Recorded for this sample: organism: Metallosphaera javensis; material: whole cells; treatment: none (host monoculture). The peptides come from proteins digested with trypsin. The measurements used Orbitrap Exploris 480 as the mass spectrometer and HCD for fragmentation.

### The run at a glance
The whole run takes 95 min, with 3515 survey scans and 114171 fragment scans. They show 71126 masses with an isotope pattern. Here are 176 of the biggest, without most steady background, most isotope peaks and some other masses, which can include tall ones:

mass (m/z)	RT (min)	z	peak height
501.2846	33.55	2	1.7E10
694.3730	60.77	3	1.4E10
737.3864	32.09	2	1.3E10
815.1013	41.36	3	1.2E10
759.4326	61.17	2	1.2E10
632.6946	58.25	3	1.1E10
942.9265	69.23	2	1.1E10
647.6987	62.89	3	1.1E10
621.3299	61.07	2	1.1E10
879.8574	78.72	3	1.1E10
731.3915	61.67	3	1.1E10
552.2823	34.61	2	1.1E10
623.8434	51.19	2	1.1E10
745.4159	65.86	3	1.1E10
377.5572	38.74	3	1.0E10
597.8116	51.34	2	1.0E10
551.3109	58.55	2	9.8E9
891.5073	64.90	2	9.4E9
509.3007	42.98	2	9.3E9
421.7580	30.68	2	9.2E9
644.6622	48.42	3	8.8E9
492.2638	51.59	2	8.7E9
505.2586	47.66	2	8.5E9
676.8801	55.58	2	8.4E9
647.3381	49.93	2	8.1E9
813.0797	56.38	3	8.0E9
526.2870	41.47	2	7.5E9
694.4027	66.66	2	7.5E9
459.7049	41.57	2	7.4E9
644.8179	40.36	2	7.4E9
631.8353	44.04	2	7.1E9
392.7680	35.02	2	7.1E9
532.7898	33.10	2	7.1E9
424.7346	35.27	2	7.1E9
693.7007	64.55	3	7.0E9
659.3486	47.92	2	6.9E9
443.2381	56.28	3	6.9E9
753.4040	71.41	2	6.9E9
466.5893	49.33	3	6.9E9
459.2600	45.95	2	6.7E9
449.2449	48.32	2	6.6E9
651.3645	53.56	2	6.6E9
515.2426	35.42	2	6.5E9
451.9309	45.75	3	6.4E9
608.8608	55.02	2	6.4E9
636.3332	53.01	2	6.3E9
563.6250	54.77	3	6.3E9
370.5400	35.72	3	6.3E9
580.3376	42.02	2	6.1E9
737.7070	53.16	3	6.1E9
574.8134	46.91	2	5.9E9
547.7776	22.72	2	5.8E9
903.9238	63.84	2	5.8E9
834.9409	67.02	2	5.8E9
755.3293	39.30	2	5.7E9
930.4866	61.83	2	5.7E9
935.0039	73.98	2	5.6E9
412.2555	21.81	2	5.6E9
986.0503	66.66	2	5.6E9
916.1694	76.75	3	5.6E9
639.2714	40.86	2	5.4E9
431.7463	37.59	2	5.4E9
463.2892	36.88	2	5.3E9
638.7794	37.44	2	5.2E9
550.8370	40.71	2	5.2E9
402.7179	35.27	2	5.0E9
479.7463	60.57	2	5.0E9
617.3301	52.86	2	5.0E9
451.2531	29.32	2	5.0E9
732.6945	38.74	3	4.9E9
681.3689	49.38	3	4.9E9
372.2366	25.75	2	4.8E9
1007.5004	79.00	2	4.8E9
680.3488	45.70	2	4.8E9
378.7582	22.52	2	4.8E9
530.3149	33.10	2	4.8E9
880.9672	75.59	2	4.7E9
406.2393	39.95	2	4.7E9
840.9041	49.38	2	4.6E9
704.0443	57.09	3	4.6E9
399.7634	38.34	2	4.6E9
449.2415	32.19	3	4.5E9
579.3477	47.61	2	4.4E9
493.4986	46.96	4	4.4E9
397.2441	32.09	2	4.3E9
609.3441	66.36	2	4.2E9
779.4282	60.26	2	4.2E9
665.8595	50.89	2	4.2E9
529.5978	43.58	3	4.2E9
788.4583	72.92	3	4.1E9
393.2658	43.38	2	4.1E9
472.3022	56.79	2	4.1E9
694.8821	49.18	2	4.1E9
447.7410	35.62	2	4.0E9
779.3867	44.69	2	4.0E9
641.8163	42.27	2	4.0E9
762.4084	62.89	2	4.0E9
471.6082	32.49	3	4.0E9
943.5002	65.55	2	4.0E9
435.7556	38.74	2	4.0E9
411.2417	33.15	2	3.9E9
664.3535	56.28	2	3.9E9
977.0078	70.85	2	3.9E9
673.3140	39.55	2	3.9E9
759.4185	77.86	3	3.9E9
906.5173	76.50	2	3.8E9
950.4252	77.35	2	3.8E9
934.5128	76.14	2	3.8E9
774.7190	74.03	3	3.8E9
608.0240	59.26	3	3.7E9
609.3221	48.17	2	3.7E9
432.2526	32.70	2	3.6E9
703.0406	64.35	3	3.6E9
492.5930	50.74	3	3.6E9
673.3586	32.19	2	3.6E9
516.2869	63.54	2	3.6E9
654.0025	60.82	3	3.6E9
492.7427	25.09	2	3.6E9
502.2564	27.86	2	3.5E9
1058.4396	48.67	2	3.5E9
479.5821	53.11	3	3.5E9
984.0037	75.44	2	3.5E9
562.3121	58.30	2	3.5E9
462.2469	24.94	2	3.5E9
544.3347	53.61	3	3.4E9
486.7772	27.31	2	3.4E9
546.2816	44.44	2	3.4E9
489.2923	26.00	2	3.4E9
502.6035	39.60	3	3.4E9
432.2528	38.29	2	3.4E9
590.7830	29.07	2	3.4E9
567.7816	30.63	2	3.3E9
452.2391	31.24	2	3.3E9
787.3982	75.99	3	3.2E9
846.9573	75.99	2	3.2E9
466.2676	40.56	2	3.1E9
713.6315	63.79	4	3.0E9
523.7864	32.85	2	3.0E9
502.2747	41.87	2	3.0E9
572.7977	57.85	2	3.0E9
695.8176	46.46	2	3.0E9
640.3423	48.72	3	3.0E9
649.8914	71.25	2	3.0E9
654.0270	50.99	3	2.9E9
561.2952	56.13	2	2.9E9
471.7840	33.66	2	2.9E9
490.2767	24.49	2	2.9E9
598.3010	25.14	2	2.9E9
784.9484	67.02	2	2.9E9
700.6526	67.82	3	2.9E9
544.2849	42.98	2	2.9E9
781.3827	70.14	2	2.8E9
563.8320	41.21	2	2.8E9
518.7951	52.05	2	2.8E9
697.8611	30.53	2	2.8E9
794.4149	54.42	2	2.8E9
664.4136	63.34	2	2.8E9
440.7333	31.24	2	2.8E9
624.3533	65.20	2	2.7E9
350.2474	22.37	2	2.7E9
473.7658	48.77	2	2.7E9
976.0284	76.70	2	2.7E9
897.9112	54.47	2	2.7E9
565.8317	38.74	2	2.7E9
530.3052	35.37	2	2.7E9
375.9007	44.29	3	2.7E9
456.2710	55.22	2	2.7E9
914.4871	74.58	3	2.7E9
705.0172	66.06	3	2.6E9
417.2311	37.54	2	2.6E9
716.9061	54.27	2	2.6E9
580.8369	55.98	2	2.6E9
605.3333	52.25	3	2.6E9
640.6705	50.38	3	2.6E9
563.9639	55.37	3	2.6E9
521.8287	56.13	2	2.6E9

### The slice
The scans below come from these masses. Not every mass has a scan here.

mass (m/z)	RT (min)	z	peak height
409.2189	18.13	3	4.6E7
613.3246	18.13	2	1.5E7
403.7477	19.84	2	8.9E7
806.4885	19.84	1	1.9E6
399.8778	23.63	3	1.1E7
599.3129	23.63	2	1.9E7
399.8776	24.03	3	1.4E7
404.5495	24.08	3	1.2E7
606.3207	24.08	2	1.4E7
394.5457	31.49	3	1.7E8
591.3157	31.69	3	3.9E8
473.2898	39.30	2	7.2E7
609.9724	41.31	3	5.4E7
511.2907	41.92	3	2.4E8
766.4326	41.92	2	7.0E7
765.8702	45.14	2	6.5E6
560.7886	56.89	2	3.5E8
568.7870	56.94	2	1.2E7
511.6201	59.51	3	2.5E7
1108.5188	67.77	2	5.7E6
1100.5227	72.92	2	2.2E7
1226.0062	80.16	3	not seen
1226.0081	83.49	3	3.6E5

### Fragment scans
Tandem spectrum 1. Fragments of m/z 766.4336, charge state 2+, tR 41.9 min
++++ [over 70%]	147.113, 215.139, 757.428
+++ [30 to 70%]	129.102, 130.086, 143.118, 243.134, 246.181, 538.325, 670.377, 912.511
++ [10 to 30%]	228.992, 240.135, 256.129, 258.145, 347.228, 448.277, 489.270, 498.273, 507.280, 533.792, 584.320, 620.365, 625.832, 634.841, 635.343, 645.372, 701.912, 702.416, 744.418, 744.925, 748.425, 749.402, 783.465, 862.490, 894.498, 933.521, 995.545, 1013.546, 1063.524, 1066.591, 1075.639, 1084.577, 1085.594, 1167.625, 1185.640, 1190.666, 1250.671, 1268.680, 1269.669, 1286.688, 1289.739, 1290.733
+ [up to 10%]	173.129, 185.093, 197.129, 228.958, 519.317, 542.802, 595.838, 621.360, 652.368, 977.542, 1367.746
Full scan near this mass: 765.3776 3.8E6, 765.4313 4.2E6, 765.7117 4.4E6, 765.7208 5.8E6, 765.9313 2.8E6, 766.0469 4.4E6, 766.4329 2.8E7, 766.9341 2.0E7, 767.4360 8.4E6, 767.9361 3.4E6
Likeliest peptide: EIVDK(me)ALETATTVK
Probability correct: 0.90
Not ruled out: none found
Annotation: 757.43 is p-H2O²⁺, 147.11 is y1, 215.14 is a2, 243.13 is b2, 129.10 is y1-H2O, 246.18 is y2, 130.09 is y1-NH3, 670.38 is b6, 538.33 is y10²⁺, 912.51 is b8, 933.52 is y9, 347.23 is y3, 635.34 is b12-NH3²⁺, 645.37 is y12²⁺, 1269.67 is b12-NH3, 1268.68 is b12-H2O, 634.84 is b12-H2O²⁺, 1084.58 is b10, 783.47 is b7, 862.49 is y8, 1066.59 is b10-H2O, 1190.67 is y11, 258.15 is internal DK(me), 1167.63 is b11-H2O, 584.32 is b11-H2O²⁺, 1286.69 is b12, 448.28 is y4, 749.40 is y7, 702.42 is y13²⁺ isotope, 701.91 is y13²⁺, 507.28 is b9²⁺, 620.37 is y6, 1290.73 is y12 isotope, 894.50 is b8-H2O, 1013.55 is b9, 1185.64 is b11, 498.27 is b9-H2O²⁺, 1075.64 is y10, 995.55 is b9-H2O, 533.79 is b10-H2O²⁺, 1289.74 is y12, 652.37 is b6-H2O, 542.80 is b10²⁺, 1367.75 is b13-H2O, 595.84 is y11²⁺, 519.32 is y5

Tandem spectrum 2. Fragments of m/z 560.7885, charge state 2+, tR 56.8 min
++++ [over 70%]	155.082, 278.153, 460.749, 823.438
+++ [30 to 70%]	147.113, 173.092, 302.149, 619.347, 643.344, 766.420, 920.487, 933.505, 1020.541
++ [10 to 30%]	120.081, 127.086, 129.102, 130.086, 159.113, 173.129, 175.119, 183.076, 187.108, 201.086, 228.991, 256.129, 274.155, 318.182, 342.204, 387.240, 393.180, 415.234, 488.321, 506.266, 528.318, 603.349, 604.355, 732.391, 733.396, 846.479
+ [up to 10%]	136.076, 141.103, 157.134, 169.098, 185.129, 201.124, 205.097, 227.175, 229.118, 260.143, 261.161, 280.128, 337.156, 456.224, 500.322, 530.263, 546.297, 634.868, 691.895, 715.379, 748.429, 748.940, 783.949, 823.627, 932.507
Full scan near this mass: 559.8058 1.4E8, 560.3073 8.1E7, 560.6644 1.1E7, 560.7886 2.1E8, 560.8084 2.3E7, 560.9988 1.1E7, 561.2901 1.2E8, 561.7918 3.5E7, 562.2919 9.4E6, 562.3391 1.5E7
Likeliest peptide: EAPGFLLDMK
Probability correct: 0.99
Not ruled out: none found
Annotation: 278.15 is y2, 823.44 is y7, 155.08 is internal PG, 460.75 is y8²⁺, 173.09 is a2, 643.34 is internal PGFLLD, 920.49 is y8, 147.11 is y1, 619.35 is y5, 766.42 is y6, 302.15 is internal PGF, 506.27 is y4, 393.18 is y3, 415.23 is internal PGFL, 129.10 is y1-H2O, 183.08 is b2-H2O, 201.09 is b2, 120.08 is immonium F, 130.09 is y1-NH3, 528.32 is internal PGFLL, 127.09 is internal PG-CO, 318.18 is internal GFL, 342.20 is internal LLD, 260.14 is y2-H2O, 229.12 is internal LD, 261.16 is internal FL, 205.10 is internal GF, 169.10 is internal AP, 141.10 is internal AP-CO, 227.18 is internal LL, 280.13 is b3-H2O, 201.12 is internal LD-CO
Further peaks fit a co-eluting peptide: VSSLEDLLSR (2+, m/z 559.81): 175.12 is y1, 187.11 is b2, 488.32 is y4, 603.35 is y5, 732.39 is y6, 932.51 is y8

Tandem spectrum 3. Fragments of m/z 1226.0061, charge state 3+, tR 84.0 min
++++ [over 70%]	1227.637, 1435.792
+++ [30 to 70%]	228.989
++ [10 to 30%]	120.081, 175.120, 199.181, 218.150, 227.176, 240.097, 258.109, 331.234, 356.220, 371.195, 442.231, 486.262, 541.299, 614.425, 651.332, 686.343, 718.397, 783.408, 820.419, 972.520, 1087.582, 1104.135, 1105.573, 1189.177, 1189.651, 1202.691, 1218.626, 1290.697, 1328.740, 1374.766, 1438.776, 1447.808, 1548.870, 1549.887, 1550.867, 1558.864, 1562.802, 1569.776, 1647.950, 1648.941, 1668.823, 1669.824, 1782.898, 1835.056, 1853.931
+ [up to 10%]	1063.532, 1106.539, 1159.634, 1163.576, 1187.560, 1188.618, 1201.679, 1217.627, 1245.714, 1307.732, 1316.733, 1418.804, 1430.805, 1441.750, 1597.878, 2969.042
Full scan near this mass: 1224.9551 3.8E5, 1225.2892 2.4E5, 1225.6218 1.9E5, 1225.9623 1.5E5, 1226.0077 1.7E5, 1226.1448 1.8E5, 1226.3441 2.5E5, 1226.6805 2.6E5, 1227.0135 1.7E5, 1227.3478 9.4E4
Likeliest peptide: ILEQGGNAFDAAIAVSATLSVVIPHTSGLGGDGLLLAK
Probability correct: 0.90
Not ruled out: none found
Annotation: 1435.79 is y15, 227.18 is b2, 1549.89 is y16 isotope, 1648.94 is y17 isotope, 1548.87 is y16, 718.40 is y15²⁺, 199.18 is a2, 1647.95 is y17, 258.11 is internal DAA, 541.30 is b5, 783.41 is b8, 1202.69 is y13 isotope, 614.43 is y6, 356.22 is b3, 120.08 is immonium F, 331.23 is y3, 371.20 is internal LEQ, 218.15 is y2, 1201.68 is y13, 1187.56 is b12

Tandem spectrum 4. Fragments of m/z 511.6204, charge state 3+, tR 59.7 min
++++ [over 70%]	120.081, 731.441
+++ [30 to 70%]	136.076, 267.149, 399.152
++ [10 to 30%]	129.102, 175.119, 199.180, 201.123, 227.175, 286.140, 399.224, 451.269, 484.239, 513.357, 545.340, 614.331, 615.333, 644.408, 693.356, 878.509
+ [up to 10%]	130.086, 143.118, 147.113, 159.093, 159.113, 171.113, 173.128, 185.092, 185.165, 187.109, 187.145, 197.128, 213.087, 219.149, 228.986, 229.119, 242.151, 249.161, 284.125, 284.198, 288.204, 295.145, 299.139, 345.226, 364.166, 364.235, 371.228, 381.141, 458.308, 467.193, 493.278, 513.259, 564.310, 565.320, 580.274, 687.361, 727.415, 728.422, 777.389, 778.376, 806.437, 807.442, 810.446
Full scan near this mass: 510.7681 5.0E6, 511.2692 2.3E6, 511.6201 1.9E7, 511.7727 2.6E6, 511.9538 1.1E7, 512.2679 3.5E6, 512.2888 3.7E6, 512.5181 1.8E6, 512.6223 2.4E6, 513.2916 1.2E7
Likeliest peptide: ILHEAELLYYLR
Probability correct: 0.99
Not ruled out: none found
Annotation: 136.08 is immonium Y, 175.12 is y1, 614.33 is y4, 199.18 is a2, 451.27 is y3, 693.36 is b6, 227.18 is b2, 288.20 is y2, 727.42 is y5, 806.44 is b7, 364.24 is b3, 493.28 is b4, 564.31 is b5

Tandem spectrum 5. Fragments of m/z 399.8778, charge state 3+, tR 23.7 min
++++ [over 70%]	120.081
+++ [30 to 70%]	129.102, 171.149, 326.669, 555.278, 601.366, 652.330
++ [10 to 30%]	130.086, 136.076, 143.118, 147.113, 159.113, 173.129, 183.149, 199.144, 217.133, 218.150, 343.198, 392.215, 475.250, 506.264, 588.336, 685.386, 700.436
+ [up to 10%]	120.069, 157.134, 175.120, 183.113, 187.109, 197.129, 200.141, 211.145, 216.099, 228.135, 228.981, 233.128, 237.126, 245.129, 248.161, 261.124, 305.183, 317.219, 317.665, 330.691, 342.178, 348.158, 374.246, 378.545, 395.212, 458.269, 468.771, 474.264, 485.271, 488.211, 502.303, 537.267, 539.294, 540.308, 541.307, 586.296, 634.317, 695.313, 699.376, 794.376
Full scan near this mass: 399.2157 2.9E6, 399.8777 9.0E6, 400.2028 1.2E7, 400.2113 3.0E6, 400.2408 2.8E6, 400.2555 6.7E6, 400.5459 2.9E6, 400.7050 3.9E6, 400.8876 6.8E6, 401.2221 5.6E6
Likeliest peptide: SVK(me)EM(ox)FEVAK
Probability correct: 0.60
Not ruled out: SVKE(me)M(ox)FEVAK 0.20; SVKEM(ox)FE(me)VAK 0.10
The peaks do not settle the modification site.
Annotation for the first candidate: 120.08 is immonium F, 129.10 is y1-H2O, 159.11 is y3²⁺, 147.11 is y1, 130.09 is y1-NH3, 218.15 is y2, 506.26 is y8²⁺, 474.26 is y8-CH4SO²⁺, 317.22 is y3, 200.14 is y2-H2O, 378.55 is p-CH4SO³⁺, 187.11 is b2

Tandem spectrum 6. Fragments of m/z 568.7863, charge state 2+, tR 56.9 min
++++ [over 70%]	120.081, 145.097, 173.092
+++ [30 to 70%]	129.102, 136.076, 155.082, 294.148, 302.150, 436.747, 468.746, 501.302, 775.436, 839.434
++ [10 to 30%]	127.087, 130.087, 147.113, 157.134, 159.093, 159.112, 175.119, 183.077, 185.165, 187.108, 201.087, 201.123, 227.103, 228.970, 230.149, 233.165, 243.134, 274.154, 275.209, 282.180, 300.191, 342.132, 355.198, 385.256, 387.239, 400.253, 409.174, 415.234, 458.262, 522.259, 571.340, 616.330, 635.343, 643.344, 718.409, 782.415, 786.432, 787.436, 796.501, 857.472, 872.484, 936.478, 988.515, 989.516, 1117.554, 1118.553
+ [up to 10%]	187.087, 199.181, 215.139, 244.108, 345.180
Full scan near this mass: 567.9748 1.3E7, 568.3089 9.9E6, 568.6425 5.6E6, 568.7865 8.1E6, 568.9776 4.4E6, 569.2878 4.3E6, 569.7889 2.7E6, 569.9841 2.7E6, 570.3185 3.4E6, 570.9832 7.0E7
Against scan 2, the neutral mass is about 16.00 Da heavier. Recurring here: that scan's b2 and y1. Moved by the same mass: that scan's y2 to 294.15, y3 to 409.17, y4 to 522.26, y5 to 635.34, y6 to 782.42.
Likeliest peptide: EAPGFLLDM(ox)K
Probability correct: 0.99
Not ruled out: none found
Annotation: 173.09 is a2, 120.08 is immonium F, 468.75 is y8²⁺, 129.10 is y1-H2O, 839.43 is y7, 294.15 is y2, 302.15 is internal PGF, 436.75 is y8-CH4SO²⁺, 775.44 is y7-CH4SO, 522.26 is y4, 635.34 is y5, 989.52 is y9-H2O, 782.42 is y6, 147.11 is y1, 872.48 is y8-CH4SO, 643.34 is internal PGFLLD, 409.17 is y3, 230.15 is y2-CH4SO, 415.23 is internal PGFL, 936.48 is y8, 571.34 is y5-CH4SO, 130.09 is y1-NH3, 201.09 is b2, 718.41 is y6-CH4SO, 183.08 is b2-H2O, 458.26 is y4-CH4SO

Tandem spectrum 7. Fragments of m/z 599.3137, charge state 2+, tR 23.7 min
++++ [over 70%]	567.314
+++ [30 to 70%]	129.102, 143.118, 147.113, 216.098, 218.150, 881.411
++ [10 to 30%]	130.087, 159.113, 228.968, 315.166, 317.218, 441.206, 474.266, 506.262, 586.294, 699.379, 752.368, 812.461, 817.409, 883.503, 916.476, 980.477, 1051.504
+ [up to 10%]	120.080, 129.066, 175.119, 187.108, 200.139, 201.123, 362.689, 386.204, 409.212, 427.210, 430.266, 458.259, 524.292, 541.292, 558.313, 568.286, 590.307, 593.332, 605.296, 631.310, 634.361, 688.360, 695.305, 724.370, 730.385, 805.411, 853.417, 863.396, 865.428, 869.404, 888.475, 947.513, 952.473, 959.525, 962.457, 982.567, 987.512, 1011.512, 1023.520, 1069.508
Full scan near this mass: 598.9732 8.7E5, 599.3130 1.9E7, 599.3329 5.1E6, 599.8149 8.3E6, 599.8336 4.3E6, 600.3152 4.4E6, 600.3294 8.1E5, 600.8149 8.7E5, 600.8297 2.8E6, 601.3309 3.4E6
Likeliest peptide: SVK(me)EM(ox)FEVAK
Probability correct: 0.90
Not ruled out: none found
Annotation: 567.31 is p-CH4SO²⁺, 147.11 is y1, 218.15 is y2, 129.10 is y1-H2O, 881.41 is b7, 159.11 is a2, 817.41 is b7-CH4SO, 130.09 is y1-NH3, 980.48 is b8, 916.48 is b8-CH4SO, 317.22 is y3, 752.37 is b6, 474.27 is y8-CH4SO²⁺, 441.21 is b7²⁺, 506.26 is y8²⁺, 1051.50 is b9, 200.14 is y2-H2O, 605.30 is b5, 458.26 is b4, 987.51 is b9-CH4SO, 947.51 is y8-CH4SO, 120.08 is immonium F, 187.11 is b2, 1011.51 is y8, 805.41 is y7-CH4SO, 869.40 is y7, 201.12 is y2-NH3, 590.31 is p-H2O²⁺, 863.40 is b7-H2O, 593.33 is y5, 724.37 is a6, 853.42 is a7, 430.27 is a4, 1023.52 is a9, 962.46 is b8-H2O

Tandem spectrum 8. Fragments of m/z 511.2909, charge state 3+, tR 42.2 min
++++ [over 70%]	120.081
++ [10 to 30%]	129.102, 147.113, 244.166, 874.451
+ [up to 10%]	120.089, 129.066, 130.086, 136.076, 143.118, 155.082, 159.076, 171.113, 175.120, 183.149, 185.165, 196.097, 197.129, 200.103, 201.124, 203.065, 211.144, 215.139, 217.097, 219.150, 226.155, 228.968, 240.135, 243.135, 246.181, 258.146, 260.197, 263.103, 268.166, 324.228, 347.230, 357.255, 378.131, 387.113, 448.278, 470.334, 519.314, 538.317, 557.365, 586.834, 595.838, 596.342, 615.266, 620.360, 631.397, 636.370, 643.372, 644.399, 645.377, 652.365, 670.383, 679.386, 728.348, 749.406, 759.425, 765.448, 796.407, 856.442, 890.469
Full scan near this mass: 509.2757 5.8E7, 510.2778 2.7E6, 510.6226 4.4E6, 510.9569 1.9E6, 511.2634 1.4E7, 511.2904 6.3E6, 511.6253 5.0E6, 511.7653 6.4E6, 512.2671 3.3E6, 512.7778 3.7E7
The same neutral mass as scan 1, in a different charge state and at about the same time. Shared peaks include that scan's y3, y4, y5, y6, y7, y10²⁺, y11²⁺ and y12²⁺.
Likeliest peptide: EIVDK(me)ALETATTVK
Probability correct: 0.75
Not ruled out: EIVD(me)KALETATTVK 0.10
The peaks do not settle the modification site.
Annotation for the first candidate: 147.11 is y1, 129.10 is y1-H2O, 645.38 is y12²⁺, 215.14 is a2, 130.09 is y1-NH3, 652.37 is b6-H2O, 620.36 is y6, 519.31 is y5, 448.28 is y4, 749.41 is y7, 765.45 is b7-H2O, 243.14 is b2, 246.18 is y2, 636.37 is y12-H2O²⁺, 596.34 is y11²⁺ isotope, 595.84 is y11²⁺, 670.38 is b6, 586.83 is y11-H2O²⁺, 347.23 is y3, 538.32 is y10²⁺

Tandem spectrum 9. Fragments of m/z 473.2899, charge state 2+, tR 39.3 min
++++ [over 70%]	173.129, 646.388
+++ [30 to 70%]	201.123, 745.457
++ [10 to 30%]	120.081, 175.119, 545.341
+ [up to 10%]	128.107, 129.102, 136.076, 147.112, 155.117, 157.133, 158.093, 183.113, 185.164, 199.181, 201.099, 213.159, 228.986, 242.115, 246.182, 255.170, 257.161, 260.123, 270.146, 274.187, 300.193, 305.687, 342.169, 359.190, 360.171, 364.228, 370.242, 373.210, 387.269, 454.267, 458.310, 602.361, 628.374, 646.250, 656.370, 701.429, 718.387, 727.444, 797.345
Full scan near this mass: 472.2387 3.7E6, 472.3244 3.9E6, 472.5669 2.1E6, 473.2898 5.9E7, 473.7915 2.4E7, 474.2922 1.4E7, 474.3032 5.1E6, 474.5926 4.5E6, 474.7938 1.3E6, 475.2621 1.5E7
Likeliest peptide: SLVTSALVR
Probability correct: 0.99
Not ruled out: none found
Annotation: 173.13 is a2, 646.39 is y6, 745.46 is y7, 201.12 is b2, 545.34 is y5, 175.12 is y1, 458.31 is y4, 300.19 is b3, 387.27 is y3, 185.16 is internal LV-CO, 257.16 is y2-NH3, 727.44 is y7-H2O, 274.19 is y2, 373.21 is internal TSAL, 628.37 is y6-H2O, 370.24 is y3-NH3, 364.23 is y7-H2O²⁺, 213.16 is internal LV, 260.12 is internal TSA, 359.19 is internal VTSA, 158.09 is y1-NH3, 242.12 is internal TSA-H2O, 183.11 is b2-H2O

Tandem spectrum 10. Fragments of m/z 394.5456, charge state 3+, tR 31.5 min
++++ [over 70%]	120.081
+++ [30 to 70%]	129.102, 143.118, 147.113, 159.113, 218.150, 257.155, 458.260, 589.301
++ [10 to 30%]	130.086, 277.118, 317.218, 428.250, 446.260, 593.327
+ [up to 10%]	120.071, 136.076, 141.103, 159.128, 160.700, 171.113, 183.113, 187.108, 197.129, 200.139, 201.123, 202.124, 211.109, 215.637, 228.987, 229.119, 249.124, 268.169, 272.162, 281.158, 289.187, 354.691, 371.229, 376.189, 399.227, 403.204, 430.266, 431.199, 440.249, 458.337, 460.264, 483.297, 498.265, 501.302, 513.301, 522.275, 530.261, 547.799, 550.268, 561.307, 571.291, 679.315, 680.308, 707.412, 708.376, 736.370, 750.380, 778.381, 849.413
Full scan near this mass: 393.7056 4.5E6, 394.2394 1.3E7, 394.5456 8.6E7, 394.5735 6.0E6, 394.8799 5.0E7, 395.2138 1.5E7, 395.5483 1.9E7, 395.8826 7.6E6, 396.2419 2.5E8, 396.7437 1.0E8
Against scan 7, this peptide measures about 16.00 Da lighter. The peaks in common include that scan's b2, b4, y1, y2, y3 and y5. Moved by the same mass, divided by the ion's charge: scan 7's b5 to 589.30, b6 to 736.37, y8²⁺ to 498.27.
Likeliest peptide: SVKE(me)MFEVAK
Probability correct: 0.65
Not ruled out: SVK(me)EMFEVAK 0.25
The peaks do not settle the modification site.
Annotation for the first candidate: 120.08 is immonium F, 218.15 is y2, 458.26 is b4, 147.11 is y1, 159.11 is y3²⁺, 129.10 is y1-H2O, 143.12 is internal VA-CO, 589.30 is b5, 130.09 is y1-NH3, 317.22 is y3, 446.26 is y4, 428.25 is y4-H2O, 277.12 is internal FE, 593.33 is y5, 201.12 is y2-NH3, 200.14 is y2-H2O, 430.27 is a4, 498.27 is y8²⁺, 561.31 is a5, 272.16 is internal KE(me), 736.37 is b6, 187.11 is b2, 249.12 is internal FE-CO, 440.25 is b4-H2O, 229.12 is internal EV, 571.29 is b5-H2O, 547.80 is y9²⁺, 211.11 is internal EV-H2O, 171.11 is internal VA, 371.23 is internal VKE(me), 708.38 is a6, 376.19 is internal FEV, 849.41 is y7-H2O, 403.20 is internal KE(me)M, 202.12 is y2-NH3 isotope, 550.27 is internal KE(me)MF

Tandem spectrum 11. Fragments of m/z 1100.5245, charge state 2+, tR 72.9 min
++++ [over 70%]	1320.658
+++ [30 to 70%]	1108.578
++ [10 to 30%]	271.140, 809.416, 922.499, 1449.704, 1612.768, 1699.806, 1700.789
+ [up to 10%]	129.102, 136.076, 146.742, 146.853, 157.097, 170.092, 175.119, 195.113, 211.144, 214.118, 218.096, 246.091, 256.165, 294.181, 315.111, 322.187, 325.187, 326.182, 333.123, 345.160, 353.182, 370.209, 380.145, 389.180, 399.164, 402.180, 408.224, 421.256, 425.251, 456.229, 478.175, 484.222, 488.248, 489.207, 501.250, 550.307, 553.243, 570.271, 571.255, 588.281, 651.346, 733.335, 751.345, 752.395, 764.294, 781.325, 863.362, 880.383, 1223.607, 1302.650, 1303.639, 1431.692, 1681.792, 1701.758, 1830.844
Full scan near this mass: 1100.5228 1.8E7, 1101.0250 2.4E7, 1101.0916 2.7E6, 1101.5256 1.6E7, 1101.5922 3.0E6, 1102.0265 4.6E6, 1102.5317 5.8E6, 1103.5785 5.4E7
Likeliest peptide: VGVNMSYEPDWIGTTEVFR
Probability correct: 0.99
Not ruled out: none found
Annotation: 1320.66 is y11, 1108.58 is y9, 1699.81 is y14, 809.42 is y7, 1449.70 is y12, 1612.77 is y13, 922.50 is y8, 271.14 is internal GVN, 246.09 is internal NM, 370.21 is b4, 175.12 is y1, 214.12 is internal VN, 402.18 is internal GVNM, 1431.69 is y12-H2O, 315.11 is internal NMS-H2O, 1830.84 is y15, 157.10 is b2, 1223.61 is y10, 421.26 is y3, 501.25 is b5, 651.35 is y5, 256.17 is b3, 322.19 is y2, 218.10 is internal NM-CO, 136.08 is immonium Y, 752.40 is y6, 129.10 is a2, 1303.64 is y11-NH3, 333.12 is internal NMS, 1302.65 is y11-H2O, 571.26 is b6-NH3, 863.36 is b8-NH3, 399.16 is internal PDW, 484.22 is b5-NH3, 1681.79 is y14-H2O, 880.38 is b8, 733.34 is b7-H2O, 570.27 is b6-H2O, 588.28 is b6, 345.16 is internal VNM, 353.18 is b4-NH3, 380.15 is internal SYE, 751.35 is b7

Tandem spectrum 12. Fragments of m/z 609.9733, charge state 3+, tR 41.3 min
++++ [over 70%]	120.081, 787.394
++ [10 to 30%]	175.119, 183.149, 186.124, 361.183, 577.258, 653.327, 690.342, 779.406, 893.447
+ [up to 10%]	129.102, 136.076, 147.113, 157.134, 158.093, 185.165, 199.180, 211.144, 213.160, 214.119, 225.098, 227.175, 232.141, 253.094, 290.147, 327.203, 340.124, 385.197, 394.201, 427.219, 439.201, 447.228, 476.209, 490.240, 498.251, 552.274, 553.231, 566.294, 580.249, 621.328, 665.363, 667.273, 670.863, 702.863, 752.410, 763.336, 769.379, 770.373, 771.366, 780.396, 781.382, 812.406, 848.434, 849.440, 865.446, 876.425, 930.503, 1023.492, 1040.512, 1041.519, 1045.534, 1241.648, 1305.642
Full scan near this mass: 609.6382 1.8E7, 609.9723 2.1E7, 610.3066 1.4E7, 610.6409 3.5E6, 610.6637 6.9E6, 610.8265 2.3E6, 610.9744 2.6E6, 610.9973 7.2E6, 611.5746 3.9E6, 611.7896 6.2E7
Likeliest peptide: ILSHDVNNFPLTDEGR as its M+1 isotope
Probability correct: 0.99
Not ruled out: none found
Annotation: 120.08 is immonium F, 787.39 is y7, 577.26 is y5, 893.45 is b8, 690.34 is y6, 361.18 is y3, 183.15 is internal PL-CO, 186.12 is internal VN-CO, 175.12 is y1, 779.41 is b7, 232.14 is y2, 394.20 is y7²⁺, 199.18 is a2, 665.36 is b6, 566.29 is b5, 211.14 is internal PL, 214.12 is internal VN, 476.21 is y4, 770.37 is y7-NH3, 876.43 is b8-NH3, 1041.52 is b9 isotope, 1040.51 is b9, 340.12 is internal SHD, 769.38 is y7-H2O, 227.18 is b2, 447.23 is b8²⁺, 385.20 is y7-H2O²⁺, 225.10 is internal SH, 1023.49 is b9-NH3, 158.09 is y1-NH3, 253.09 is internal HD, 427.22 is internal PLTD

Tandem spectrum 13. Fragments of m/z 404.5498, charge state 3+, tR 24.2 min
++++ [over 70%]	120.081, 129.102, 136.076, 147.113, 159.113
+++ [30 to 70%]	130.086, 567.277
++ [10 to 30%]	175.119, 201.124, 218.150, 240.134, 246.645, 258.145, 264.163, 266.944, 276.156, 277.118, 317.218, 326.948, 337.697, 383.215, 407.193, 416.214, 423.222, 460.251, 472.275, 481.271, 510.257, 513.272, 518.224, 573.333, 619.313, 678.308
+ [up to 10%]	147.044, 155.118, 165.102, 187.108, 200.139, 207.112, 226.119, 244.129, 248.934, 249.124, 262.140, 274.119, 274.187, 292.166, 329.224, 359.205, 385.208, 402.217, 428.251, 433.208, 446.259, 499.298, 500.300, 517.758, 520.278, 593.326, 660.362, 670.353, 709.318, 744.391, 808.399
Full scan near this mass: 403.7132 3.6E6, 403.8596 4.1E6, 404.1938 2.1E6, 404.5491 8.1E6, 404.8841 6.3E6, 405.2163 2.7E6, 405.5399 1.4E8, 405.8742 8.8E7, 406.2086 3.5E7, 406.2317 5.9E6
Compared with scan 7, the neutral mass is about 14.01 Da heavier. Shared peaks include scan 7's b2, y1, y2, y3 and y5. Shifted by that mass, divided by the ion's charge: scan 7's b4 to 472.28, b5 to 619.31, y8²⁺ to 513.27.
Likeliest peptide: SVK(me)E(me)M(ox)FEVAK
Probability correct: 0.90
Not ruled out: none found
Annotation: 120.08 is immonium F, 129.10 is y1-H2O, 159.11 is y3²⁺, 147.11 is y1, 130.09 is y1-NH3, 218.15 is y2, 481.27 is y8-CH4SO²⁺, 472.28 is b4, 513.27 is y8²⁺, 317.22 is y3, 201.12 is y2-NH3, 383.22 is p-CH4SO³⁺, 619.31 is b5, 446.26 is y4, 428.25 is y4-H2O, 433.21 is y7-H2O²⁺, 200.14 is y2-H2O, 593.33 is y5, 187.11 is b2

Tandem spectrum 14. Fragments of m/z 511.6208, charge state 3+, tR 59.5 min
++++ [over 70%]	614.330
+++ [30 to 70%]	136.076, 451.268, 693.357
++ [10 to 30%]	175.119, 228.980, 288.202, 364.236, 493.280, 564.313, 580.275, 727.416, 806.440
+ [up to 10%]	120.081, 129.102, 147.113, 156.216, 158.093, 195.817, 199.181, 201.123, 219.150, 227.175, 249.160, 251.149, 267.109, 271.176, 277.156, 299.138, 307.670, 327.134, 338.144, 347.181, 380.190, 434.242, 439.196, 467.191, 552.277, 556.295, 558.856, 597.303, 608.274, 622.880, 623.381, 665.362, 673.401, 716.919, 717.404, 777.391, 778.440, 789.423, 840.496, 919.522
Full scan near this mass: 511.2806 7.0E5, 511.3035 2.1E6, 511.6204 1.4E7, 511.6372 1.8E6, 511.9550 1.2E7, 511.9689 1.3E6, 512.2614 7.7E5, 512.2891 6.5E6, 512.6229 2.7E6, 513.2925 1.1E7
The same precursor as scan 4 and at about the same time. Shared peaks include that scan's b5, b6, b7, y1, y2, y3, y4 and y5.
Likeliest peptide: ILHEAELLYYLR
Probability correct: 0.99
Not ruled out: none found
Annotation: 614.33 is y4, 136.08 is immonium Y, 693.36 is b6, 451.27 is y3, 175.12 is y1, 806.44 is b7, 727.42 is y5, 288.20 is y2, 364.24 is b3, 564.31 is b5, 493.28 is b4, 271.18 is y2-NH3, 299.14 is internal YY-CO, 267.11 is internal HE, 665.36 is a6, 249.16 is internal LY-CO, 467.19 is internal HEAE, 778.44 is a7, 327.13 is internal YY, 199.18 is a2, 277.16 is internal LY, 434.24 is y3-NH3, 380.19 is internal LHE, 307.67 is y4²⁺, 597.30 is y4-NH3, 840.50 is y6, 227.18 is b2, 338.14 is internal HEA, 347.18 is b6²⁺, 251.15 is internal LH, 158.09 is y1-NH3, 919.52 is b8

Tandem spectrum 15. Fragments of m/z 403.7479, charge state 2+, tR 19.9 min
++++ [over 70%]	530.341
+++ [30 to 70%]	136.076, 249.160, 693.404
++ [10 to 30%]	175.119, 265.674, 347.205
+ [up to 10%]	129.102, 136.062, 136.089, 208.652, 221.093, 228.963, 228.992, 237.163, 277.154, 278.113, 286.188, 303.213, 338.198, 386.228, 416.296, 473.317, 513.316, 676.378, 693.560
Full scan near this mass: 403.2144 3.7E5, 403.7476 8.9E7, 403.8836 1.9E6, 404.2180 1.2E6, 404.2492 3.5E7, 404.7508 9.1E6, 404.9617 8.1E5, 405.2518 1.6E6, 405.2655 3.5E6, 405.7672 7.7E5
Likeliest peptide: LYGGLKR
Probability correct: 0.99
Not ruled out: none found
Annotation: 530.34 is y5, 136.08 is immonium Y, 249.16 is a2, 693.40 is y6, 347.21 is y6²⁺, 175.12 is y1, 265.67 is y5²⁺, 473.32 is y4, 277.15 is b2, 513.32 is y5-NH3, 676.38 is y6-NH3, 303.21 is y2, 237.16 is y4²⁺, 286.19 is y2-NH3, 416.30 is y3, 278.11 is internal YGG, 221.09 is internal YG

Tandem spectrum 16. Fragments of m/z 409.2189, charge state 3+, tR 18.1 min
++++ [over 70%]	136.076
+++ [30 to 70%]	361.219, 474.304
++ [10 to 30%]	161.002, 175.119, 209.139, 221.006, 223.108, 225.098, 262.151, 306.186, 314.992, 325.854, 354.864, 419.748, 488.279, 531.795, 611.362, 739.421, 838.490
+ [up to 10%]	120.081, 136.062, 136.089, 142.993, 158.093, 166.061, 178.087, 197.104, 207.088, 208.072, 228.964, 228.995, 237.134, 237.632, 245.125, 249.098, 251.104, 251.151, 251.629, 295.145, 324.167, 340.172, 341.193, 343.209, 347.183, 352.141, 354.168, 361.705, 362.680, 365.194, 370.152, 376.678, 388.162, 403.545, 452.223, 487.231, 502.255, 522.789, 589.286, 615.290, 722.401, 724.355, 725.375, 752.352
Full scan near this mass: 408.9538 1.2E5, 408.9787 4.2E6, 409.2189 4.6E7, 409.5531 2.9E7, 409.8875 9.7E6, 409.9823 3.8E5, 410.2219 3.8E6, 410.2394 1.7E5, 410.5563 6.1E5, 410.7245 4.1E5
Likeliest peptide: YSHVQHIVSR
Probability correct: 0.99
Not ruled out: none found
Annotation: 136.08 is immonium Y, 361.22 is y3, 474.30 is y4, 225.10 is internal SH, 739.42 is y6, 325.85 is y8³⁺, 488.28 is y8²⁺, 838.49 is y7, 531.80 is y9²⁺, 611.36 is y5, 223.11 is a2, 354.86 is y9³⁺, 175.12 is y1, 306.19 is y5²⁺, 209.14 is internal HV-CO, 262.15 is y2, 419.75 is y7²⁺, 237.13 is internal HV, 324.17 is internal SHV, 388.16 is b3, 361.71 is y6-NH3²⁺, 615.29 is b5, 365.19 is internal HVQ, 487.23 is b4, 245.13 is y2-NH3, 752.35 is b6, 376.68 is b6²⁺, 522.79 is y9-H2O²⁺, 197.10 is internal SH-CO, 722.40 is y6-NH3, 207.09 is internal SH-H2O, 502.26 is internal HVQH, 251.10 is b2, 370.15 is b3-H2O, 403.55 is p-NH3³⁺, 724.36 is a6, 452.22 is internal SHVQ, 158.09 is y1-NH3, 343.21 is y3-H2O, 251.15 is internal HI

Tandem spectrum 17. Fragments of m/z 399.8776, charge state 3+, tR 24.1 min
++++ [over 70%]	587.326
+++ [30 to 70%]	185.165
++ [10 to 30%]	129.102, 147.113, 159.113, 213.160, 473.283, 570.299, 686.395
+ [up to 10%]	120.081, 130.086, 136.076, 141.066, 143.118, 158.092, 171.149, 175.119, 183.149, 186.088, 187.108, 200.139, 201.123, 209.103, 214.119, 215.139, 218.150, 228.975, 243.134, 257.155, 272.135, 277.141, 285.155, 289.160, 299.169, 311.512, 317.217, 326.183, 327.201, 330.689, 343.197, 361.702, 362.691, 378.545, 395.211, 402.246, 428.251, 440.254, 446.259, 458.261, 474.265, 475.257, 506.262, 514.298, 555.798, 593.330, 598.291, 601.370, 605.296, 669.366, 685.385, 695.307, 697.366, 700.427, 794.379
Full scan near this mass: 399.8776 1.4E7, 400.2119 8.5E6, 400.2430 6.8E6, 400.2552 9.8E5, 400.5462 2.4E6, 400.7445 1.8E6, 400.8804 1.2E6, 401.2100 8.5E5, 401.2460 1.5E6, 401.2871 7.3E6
The same neutral mass as scan 7, at another charge and at about the same time. Shared peaks include that scan's b2, b4, b5, y1, y2, y3, y5 and y8²⁺.
Likeliest peptide: SVK(me)EM(ox)FEVAK
Probability correct: 0.65
Not ruled out: SVKE(me)M(ox)FEVAK 0.20
The peaks do not settle the modification site.
Annotation for the first candidate: 159.11 is y3²⁺, 129.10 is y1-H2O, 147.11 is y1, 120.08 is immonium F, 218.15 is y2, 506.26 is y8²⁺, 130.09 is y1-NH3, 474.27 is y8-CH4SO²⁺, 458.26 is b4, 317.22 is y3, 605.30 is b5, 446.26 is y4, 555.80 is y9²⁺, 378.55 is p-CH4SO³⁺, 187.11 is b2, 593.33 is y5, 428.25 is y4-H2O, 440.25 is b4-H2O, 201.12 is y2-NH3, 200.14 is y2-H2O

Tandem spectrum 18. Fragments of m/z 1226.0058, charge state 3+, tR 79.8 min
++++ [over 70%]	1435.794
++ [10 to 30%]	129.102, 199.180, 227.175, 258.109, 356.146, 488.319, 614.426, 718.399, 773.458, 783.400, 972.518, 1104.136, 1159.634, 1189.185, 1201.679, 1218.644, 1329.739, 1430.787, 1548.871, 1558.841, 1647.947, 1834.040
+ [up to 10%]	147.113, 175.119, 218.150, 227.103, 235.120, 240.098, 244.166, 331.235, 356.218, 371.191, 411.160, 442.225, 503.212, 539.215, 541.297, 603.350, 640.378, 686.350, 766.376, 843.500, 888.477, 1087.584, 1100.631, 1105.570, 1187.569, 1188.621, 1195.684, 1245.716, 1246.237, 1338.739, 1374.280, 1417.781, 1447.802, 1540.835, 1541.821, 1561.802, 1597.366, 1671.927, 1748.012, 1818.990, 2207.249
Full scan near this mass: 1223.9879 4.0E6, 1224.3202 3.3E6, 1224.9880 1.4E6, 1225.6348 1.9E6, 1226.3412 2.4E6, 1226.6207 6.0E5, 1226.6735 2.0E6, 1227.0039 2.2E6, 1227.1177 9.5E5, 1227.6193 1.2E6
Same precursor as scan 3, but 4 min earlier. The peaks in common include scan 3's y2, y3, y6, y13, y15, y15²⁺, y16 and y17.
Likeliest peptide: ILEQGGNAFDAAIAVSATLSVVIPHTSGLGGDGLLLAK
Probability correct: 0.90
Not ruled out: none found
Annotation: 1435.79 is y15, 227.18 is b2, 199.18 is a2, 1548.87 is y16, 1834.04 is y19, 1647.95 is y17, 718.40 is y15²⁺, 614.43 is y6, 129.10 is y1-H2O, 1201.68 is y13, 783.40 is b8, 258.11 is internal EQ, 356.22 is b3, 1187.57 is b12, 541.30 is b5, 147.11 is y1, 218.15 is y2, 1417.78 is y15-H2O, 240.10 is internal EQ-H2O, 331.24 is y3, 843.50 is y9, 235.12 is internal PH, 371.19 is internal LEQ, 1338.74 is y14, 766.38 is b8-NH3, 1100.63 is y12

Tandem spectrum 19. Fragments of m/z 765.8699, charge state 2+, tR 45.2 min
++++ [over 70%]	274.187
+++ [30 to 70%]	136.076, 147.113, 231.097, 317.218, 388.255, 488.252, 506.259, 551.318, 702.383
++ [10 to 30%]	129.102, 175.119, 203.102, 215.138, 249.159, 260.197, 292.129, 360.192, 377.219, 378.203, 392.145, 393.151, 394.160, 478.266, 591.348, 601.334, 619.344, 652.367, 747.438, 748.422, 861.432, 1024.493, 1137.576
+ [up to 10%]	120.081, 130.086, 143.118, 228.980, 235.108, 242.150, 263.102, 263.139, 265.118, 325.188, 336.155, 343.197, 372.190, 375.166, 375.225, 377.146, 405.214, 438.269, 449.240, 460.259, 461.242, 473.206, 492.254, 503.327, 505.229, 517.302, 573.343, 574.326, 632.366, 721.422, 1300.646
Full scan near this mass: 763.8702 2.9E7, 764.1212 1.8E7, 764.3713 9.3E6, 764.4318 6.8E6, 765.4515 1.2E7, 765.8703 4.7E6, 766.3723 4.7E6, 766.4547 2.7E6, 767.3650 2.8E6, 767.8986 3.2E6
Likeliest peptide: TEYIYNDGTVDIK
Probability correct: 0.99
Not ruled out: none found
Annotation: 136.08 is immonium Y, 231.10 is b2, 147.11 is y1, 260.20 is y2, 1024.49 is y9, 129.10 is y1-H2O, 394.16 is b3, 203.10 is a2, 1137.58 is y10, 861.43 is y8, 130.09 is y1-NH3, 632.37 is y6, 1300.65 is y11, 375.23 is y3

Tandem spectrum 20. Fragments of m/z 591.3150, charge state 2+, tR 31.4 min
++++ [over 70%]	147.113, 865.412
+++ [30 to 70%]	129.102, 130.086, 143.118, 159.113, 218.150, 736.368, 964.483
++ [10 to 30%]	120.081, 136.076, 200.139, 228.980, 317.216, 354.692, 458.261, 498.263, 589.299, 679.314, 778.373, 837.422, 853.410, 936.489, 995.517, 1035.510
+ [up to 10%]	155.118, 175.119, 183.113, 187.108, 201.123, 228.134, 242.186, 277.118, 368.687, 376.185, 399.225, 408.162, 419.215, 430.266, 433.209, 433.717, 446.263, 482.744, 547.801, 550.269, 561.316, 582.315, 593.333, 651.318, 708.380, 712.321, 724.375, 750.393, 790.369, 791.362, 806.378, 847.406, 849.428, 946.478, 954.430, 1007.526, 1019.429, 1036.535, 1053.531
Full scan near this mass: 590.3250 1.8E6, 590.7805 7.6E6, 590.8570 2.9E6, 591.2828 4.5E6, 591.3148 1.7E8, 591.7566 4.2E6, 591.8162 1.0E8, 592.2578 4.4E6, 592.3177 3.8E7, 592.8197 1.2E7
Compared with scan 7, the neutral mass is about 16.00 Da lighter. Shared peaks include scan 7's b2, b4, y1, y2, y3 and y5. Moved by the same mass, divided by the ion's charge: that scan's b5 to 589.30, b6 to 736.37, b7 to 865.41, b7²⁺ to 433.21, b8 to 964.48.
Likeliest peptide: SVK(me)EMFEVAK
Probability correct: 0.85
Not ruled out: none found
Annotation: 865.41 is b7, 147.11 is y1, 218.15 is y2, 129.10 is y1-H2O, 130.09 is y1-NH3, 964.48 is b8, 159.11 is a2, 736.37 is b6, 589.30 is b5, 458.26 is b4, 498.26 is y8²⁺, 200.14 is y2-H2O, 995.52 is y8, 317.22 is y3, 120.08 is immonium F, 853.41 is y7, 1035.51 is b9, 837.42 is a7, 936.49 is a8, 433.21 is b7²⁺, 724.38 is y6, 847.41 is b7-H2O, 187.11 is b2, 430.27 is a4, 277.12 is internal FE, 482.74 is b8²⁺, 408.16 is internal EMF, 550.27 is internal K(me)EMF, 547.80 is y9²⁺, 446.26 is y4, 946.48 is b8-H2O, 582.32 is p-H2O²⁺, 201.12 is y2-NH3, 593.33 is y5, 1007.53 is a9, 368.69 is b6²⁺, 376.19 is internal FEV, 242.19 is internal VK(me)

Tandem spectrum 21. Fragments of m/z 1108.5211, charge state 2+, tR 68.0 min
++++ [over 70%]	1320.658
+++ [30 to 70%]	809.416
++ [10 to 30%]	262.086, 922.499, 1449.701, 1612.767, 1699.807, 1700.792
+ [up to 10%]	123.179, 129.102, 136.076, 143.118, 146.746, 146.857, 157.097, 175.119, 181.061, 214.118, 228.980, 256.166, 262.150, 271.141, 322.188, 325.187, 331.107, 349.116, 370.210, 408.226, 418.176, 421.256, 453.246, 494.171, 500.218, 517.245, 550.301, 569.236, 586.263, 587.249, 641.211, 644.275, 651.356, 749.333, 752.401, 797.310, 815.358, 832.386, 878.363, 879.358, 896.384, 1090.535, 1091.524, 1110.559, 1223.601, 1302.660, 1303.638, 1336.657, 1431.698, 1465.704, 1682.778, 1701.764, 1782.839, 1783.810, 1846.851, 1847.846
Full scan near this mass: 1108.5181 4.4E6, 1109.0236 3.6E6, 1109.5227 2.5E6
Against scan 11, this peptide measures about 15.99 Da heavier. Shared peaks include scan 11's y6, y7, y8, y10, y11, y12, y13 and y14. Moved by the same mass: that scan's b5 to 517.25, b8 to 896.38, y15 to 1846.85.
Likeliest peptide: VGVNM(ox)SYEPDWIGTTEVFR
Probability correct: 0.99
Not ruled out: none found
Annotation: 1320.66 is y11, 809.42 is y7, 1449.70 is y12, 1612.77 is y13, 1699.81 is y14, 922.50 is y8, 262.09 is internal NM(ox), 175.12 is y1, 1431.70 is y12-H2O, 651.36 is y5, 322.19 is y2, 271.14 is internal GVN, 421.26 is y3, 370.21 is b4, 418.18 is internal GVNM(ox), 896.38 is b8, 1223.60 is y10, 752.40 is y6, 349.12 is internal NM(ox)S, 500.22 is b5-NH3, 517.25 is b5, 1682.78 is y14-NH3, 136.08 is immonium Y, 550.30 is y4, 214.12 is internal VN, 453.25 is b5-CH4SO, 1847.85 is y15 isotope, 157.10 is b2, 256.17 is b3, 331.11 is internal NM(ox)S-H2O, 879.36 is b8-NH3, 878.36 is b8-H2O, 129.10 is a2, 1303.64 is y11-NH3, 1302.66 is y11-H2O, 586.26 is b6-H2O, 749.33 is b7-H2O, 587.25 is b6-NH3, 832.39 is b8-CH4SO, 1782.84 is y15-CH4SO, 1846.85 is y15

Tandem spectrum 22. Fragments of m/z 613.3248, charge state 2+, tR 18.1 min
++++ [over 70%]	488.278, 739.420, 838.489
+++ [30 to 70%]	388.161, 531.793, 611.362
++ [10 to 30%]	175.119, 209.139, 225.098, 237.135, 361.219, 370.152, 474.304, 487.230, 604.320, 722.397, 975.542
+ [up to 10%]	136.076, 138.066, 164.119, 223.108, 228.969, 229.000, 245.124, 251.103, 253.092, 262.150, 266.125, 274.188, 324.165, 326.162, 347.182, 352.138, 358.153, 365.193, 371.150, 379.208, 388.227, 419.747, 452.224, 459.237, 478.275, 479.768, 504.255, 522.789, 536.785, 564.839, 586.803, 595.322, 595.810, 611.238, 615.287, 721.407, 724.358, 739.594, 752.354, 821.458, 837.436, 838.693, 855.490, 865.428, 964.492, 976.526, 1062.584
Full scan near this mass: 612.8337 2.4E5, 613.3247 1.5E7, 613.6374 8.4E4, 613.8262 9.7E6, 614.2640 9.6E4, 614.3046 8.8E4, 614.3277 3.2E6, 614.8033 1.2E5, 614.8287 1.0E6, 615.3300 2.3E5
Same neutral mass as scan 16, in a different charge state and at about the same time. The peaks in common include that scan's y3, y4, y5, y6, y7, y7²⁺, y8²⁺ and y9²⁺.
Likeliest peptide: YSHVQHIVSR
Probability correct: 0.99
Not ruled out: none found
Annotation: 739.42 is y6, 488.28 is y8²⁺, 838.49 is y7, 388.16 is b3, 611.36 is y5, 531.79 is y9²⁺, 370.15 is b3-H2O, 209.14 is internal HV-CO, 361.22 is y3, 474.30 is y4, 604.32 is p-H2O²⁺, 487.23 is b4, 237.14 is internal HV, 225.10 is internal SH, 722.40 is y6-NH3, 175.12 is y1, 975.54 is y8, 136.08 is immonium Y, 262.15 is y2, 615.29 is b5, 419.75 is y7²⁺, 459.24 is a4, 223.11 is a2, 752.35 is b6, 324.17 is internal SHV, 721.41 is y6-H2O, 522.79 is y9-H2O²⁺, 479.77 is y8-NH3²⁺, 865.43 is b7, 365.19 is internal HVQ, 821.46 is y7-NH3, 1062.58 is y9, 964.49 is b8, 245.12 is y2-NH3, 251.10 is b2, 837.44 is a7, 478.28 is internal VQHI, 379.21 is internal QHI, 266.13 is internal QH, 452.22 is internal SHVQ

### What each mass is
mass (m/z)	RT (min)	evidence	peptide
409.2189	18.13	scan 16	YSHVQHIVSR
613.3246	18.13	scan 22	YSHVQHIVSR
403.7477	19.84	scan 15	LYGGLKR
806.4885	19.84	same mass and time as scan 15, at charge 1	LYGGLKR
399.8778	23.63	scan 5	SVK(me)EM(ox)FEVAK (site uncertain)
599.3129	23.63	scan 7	SVK(me)EM(ox)FEVAK
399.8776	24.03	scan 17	SVK(me)EM(ox)FEVAK (site uncertain)
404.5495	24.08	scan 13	SVK(me)E(me)M(ox)FEVAK
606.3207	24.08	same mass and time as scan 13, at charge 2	SVK(me)E(me)M(ox)FEVAK
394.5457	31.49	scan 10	SVKE(me)MFEVAK (site uncertain)
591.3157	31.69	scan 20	SVK(me)EMFEVAK
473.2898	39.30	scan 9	SLVTSALVR
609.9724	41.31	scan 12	ILSHDVNNFPLTDEGR as its M+1 isotope
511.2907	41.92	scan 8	EIVDK(me)ALETATTVK (site uncertain)
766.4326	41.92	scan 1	EIVDK(me)ALETATTVK
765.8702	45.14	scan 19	TEYIYNDGTVDIK
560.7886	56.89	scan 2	EAPGFLLDMK
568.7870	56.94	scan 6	EAPGFLLDM(ox)K
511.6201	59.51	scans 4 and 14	ILHEAELLYYLR
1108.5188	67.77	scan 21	VGVNM(ox)SYEPDWIGTTEVFR
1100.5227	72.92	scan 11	VGVNMSYEPDWIGTTEVFR
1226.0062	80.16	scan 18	ILEQGGNAFDAAIAVSATLSVVIPHTSGLGGDGLLLAK
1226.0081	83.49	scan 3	ILEQGGNAFDAAIAVSATLSVVIPHTSGLGGDGLLLAK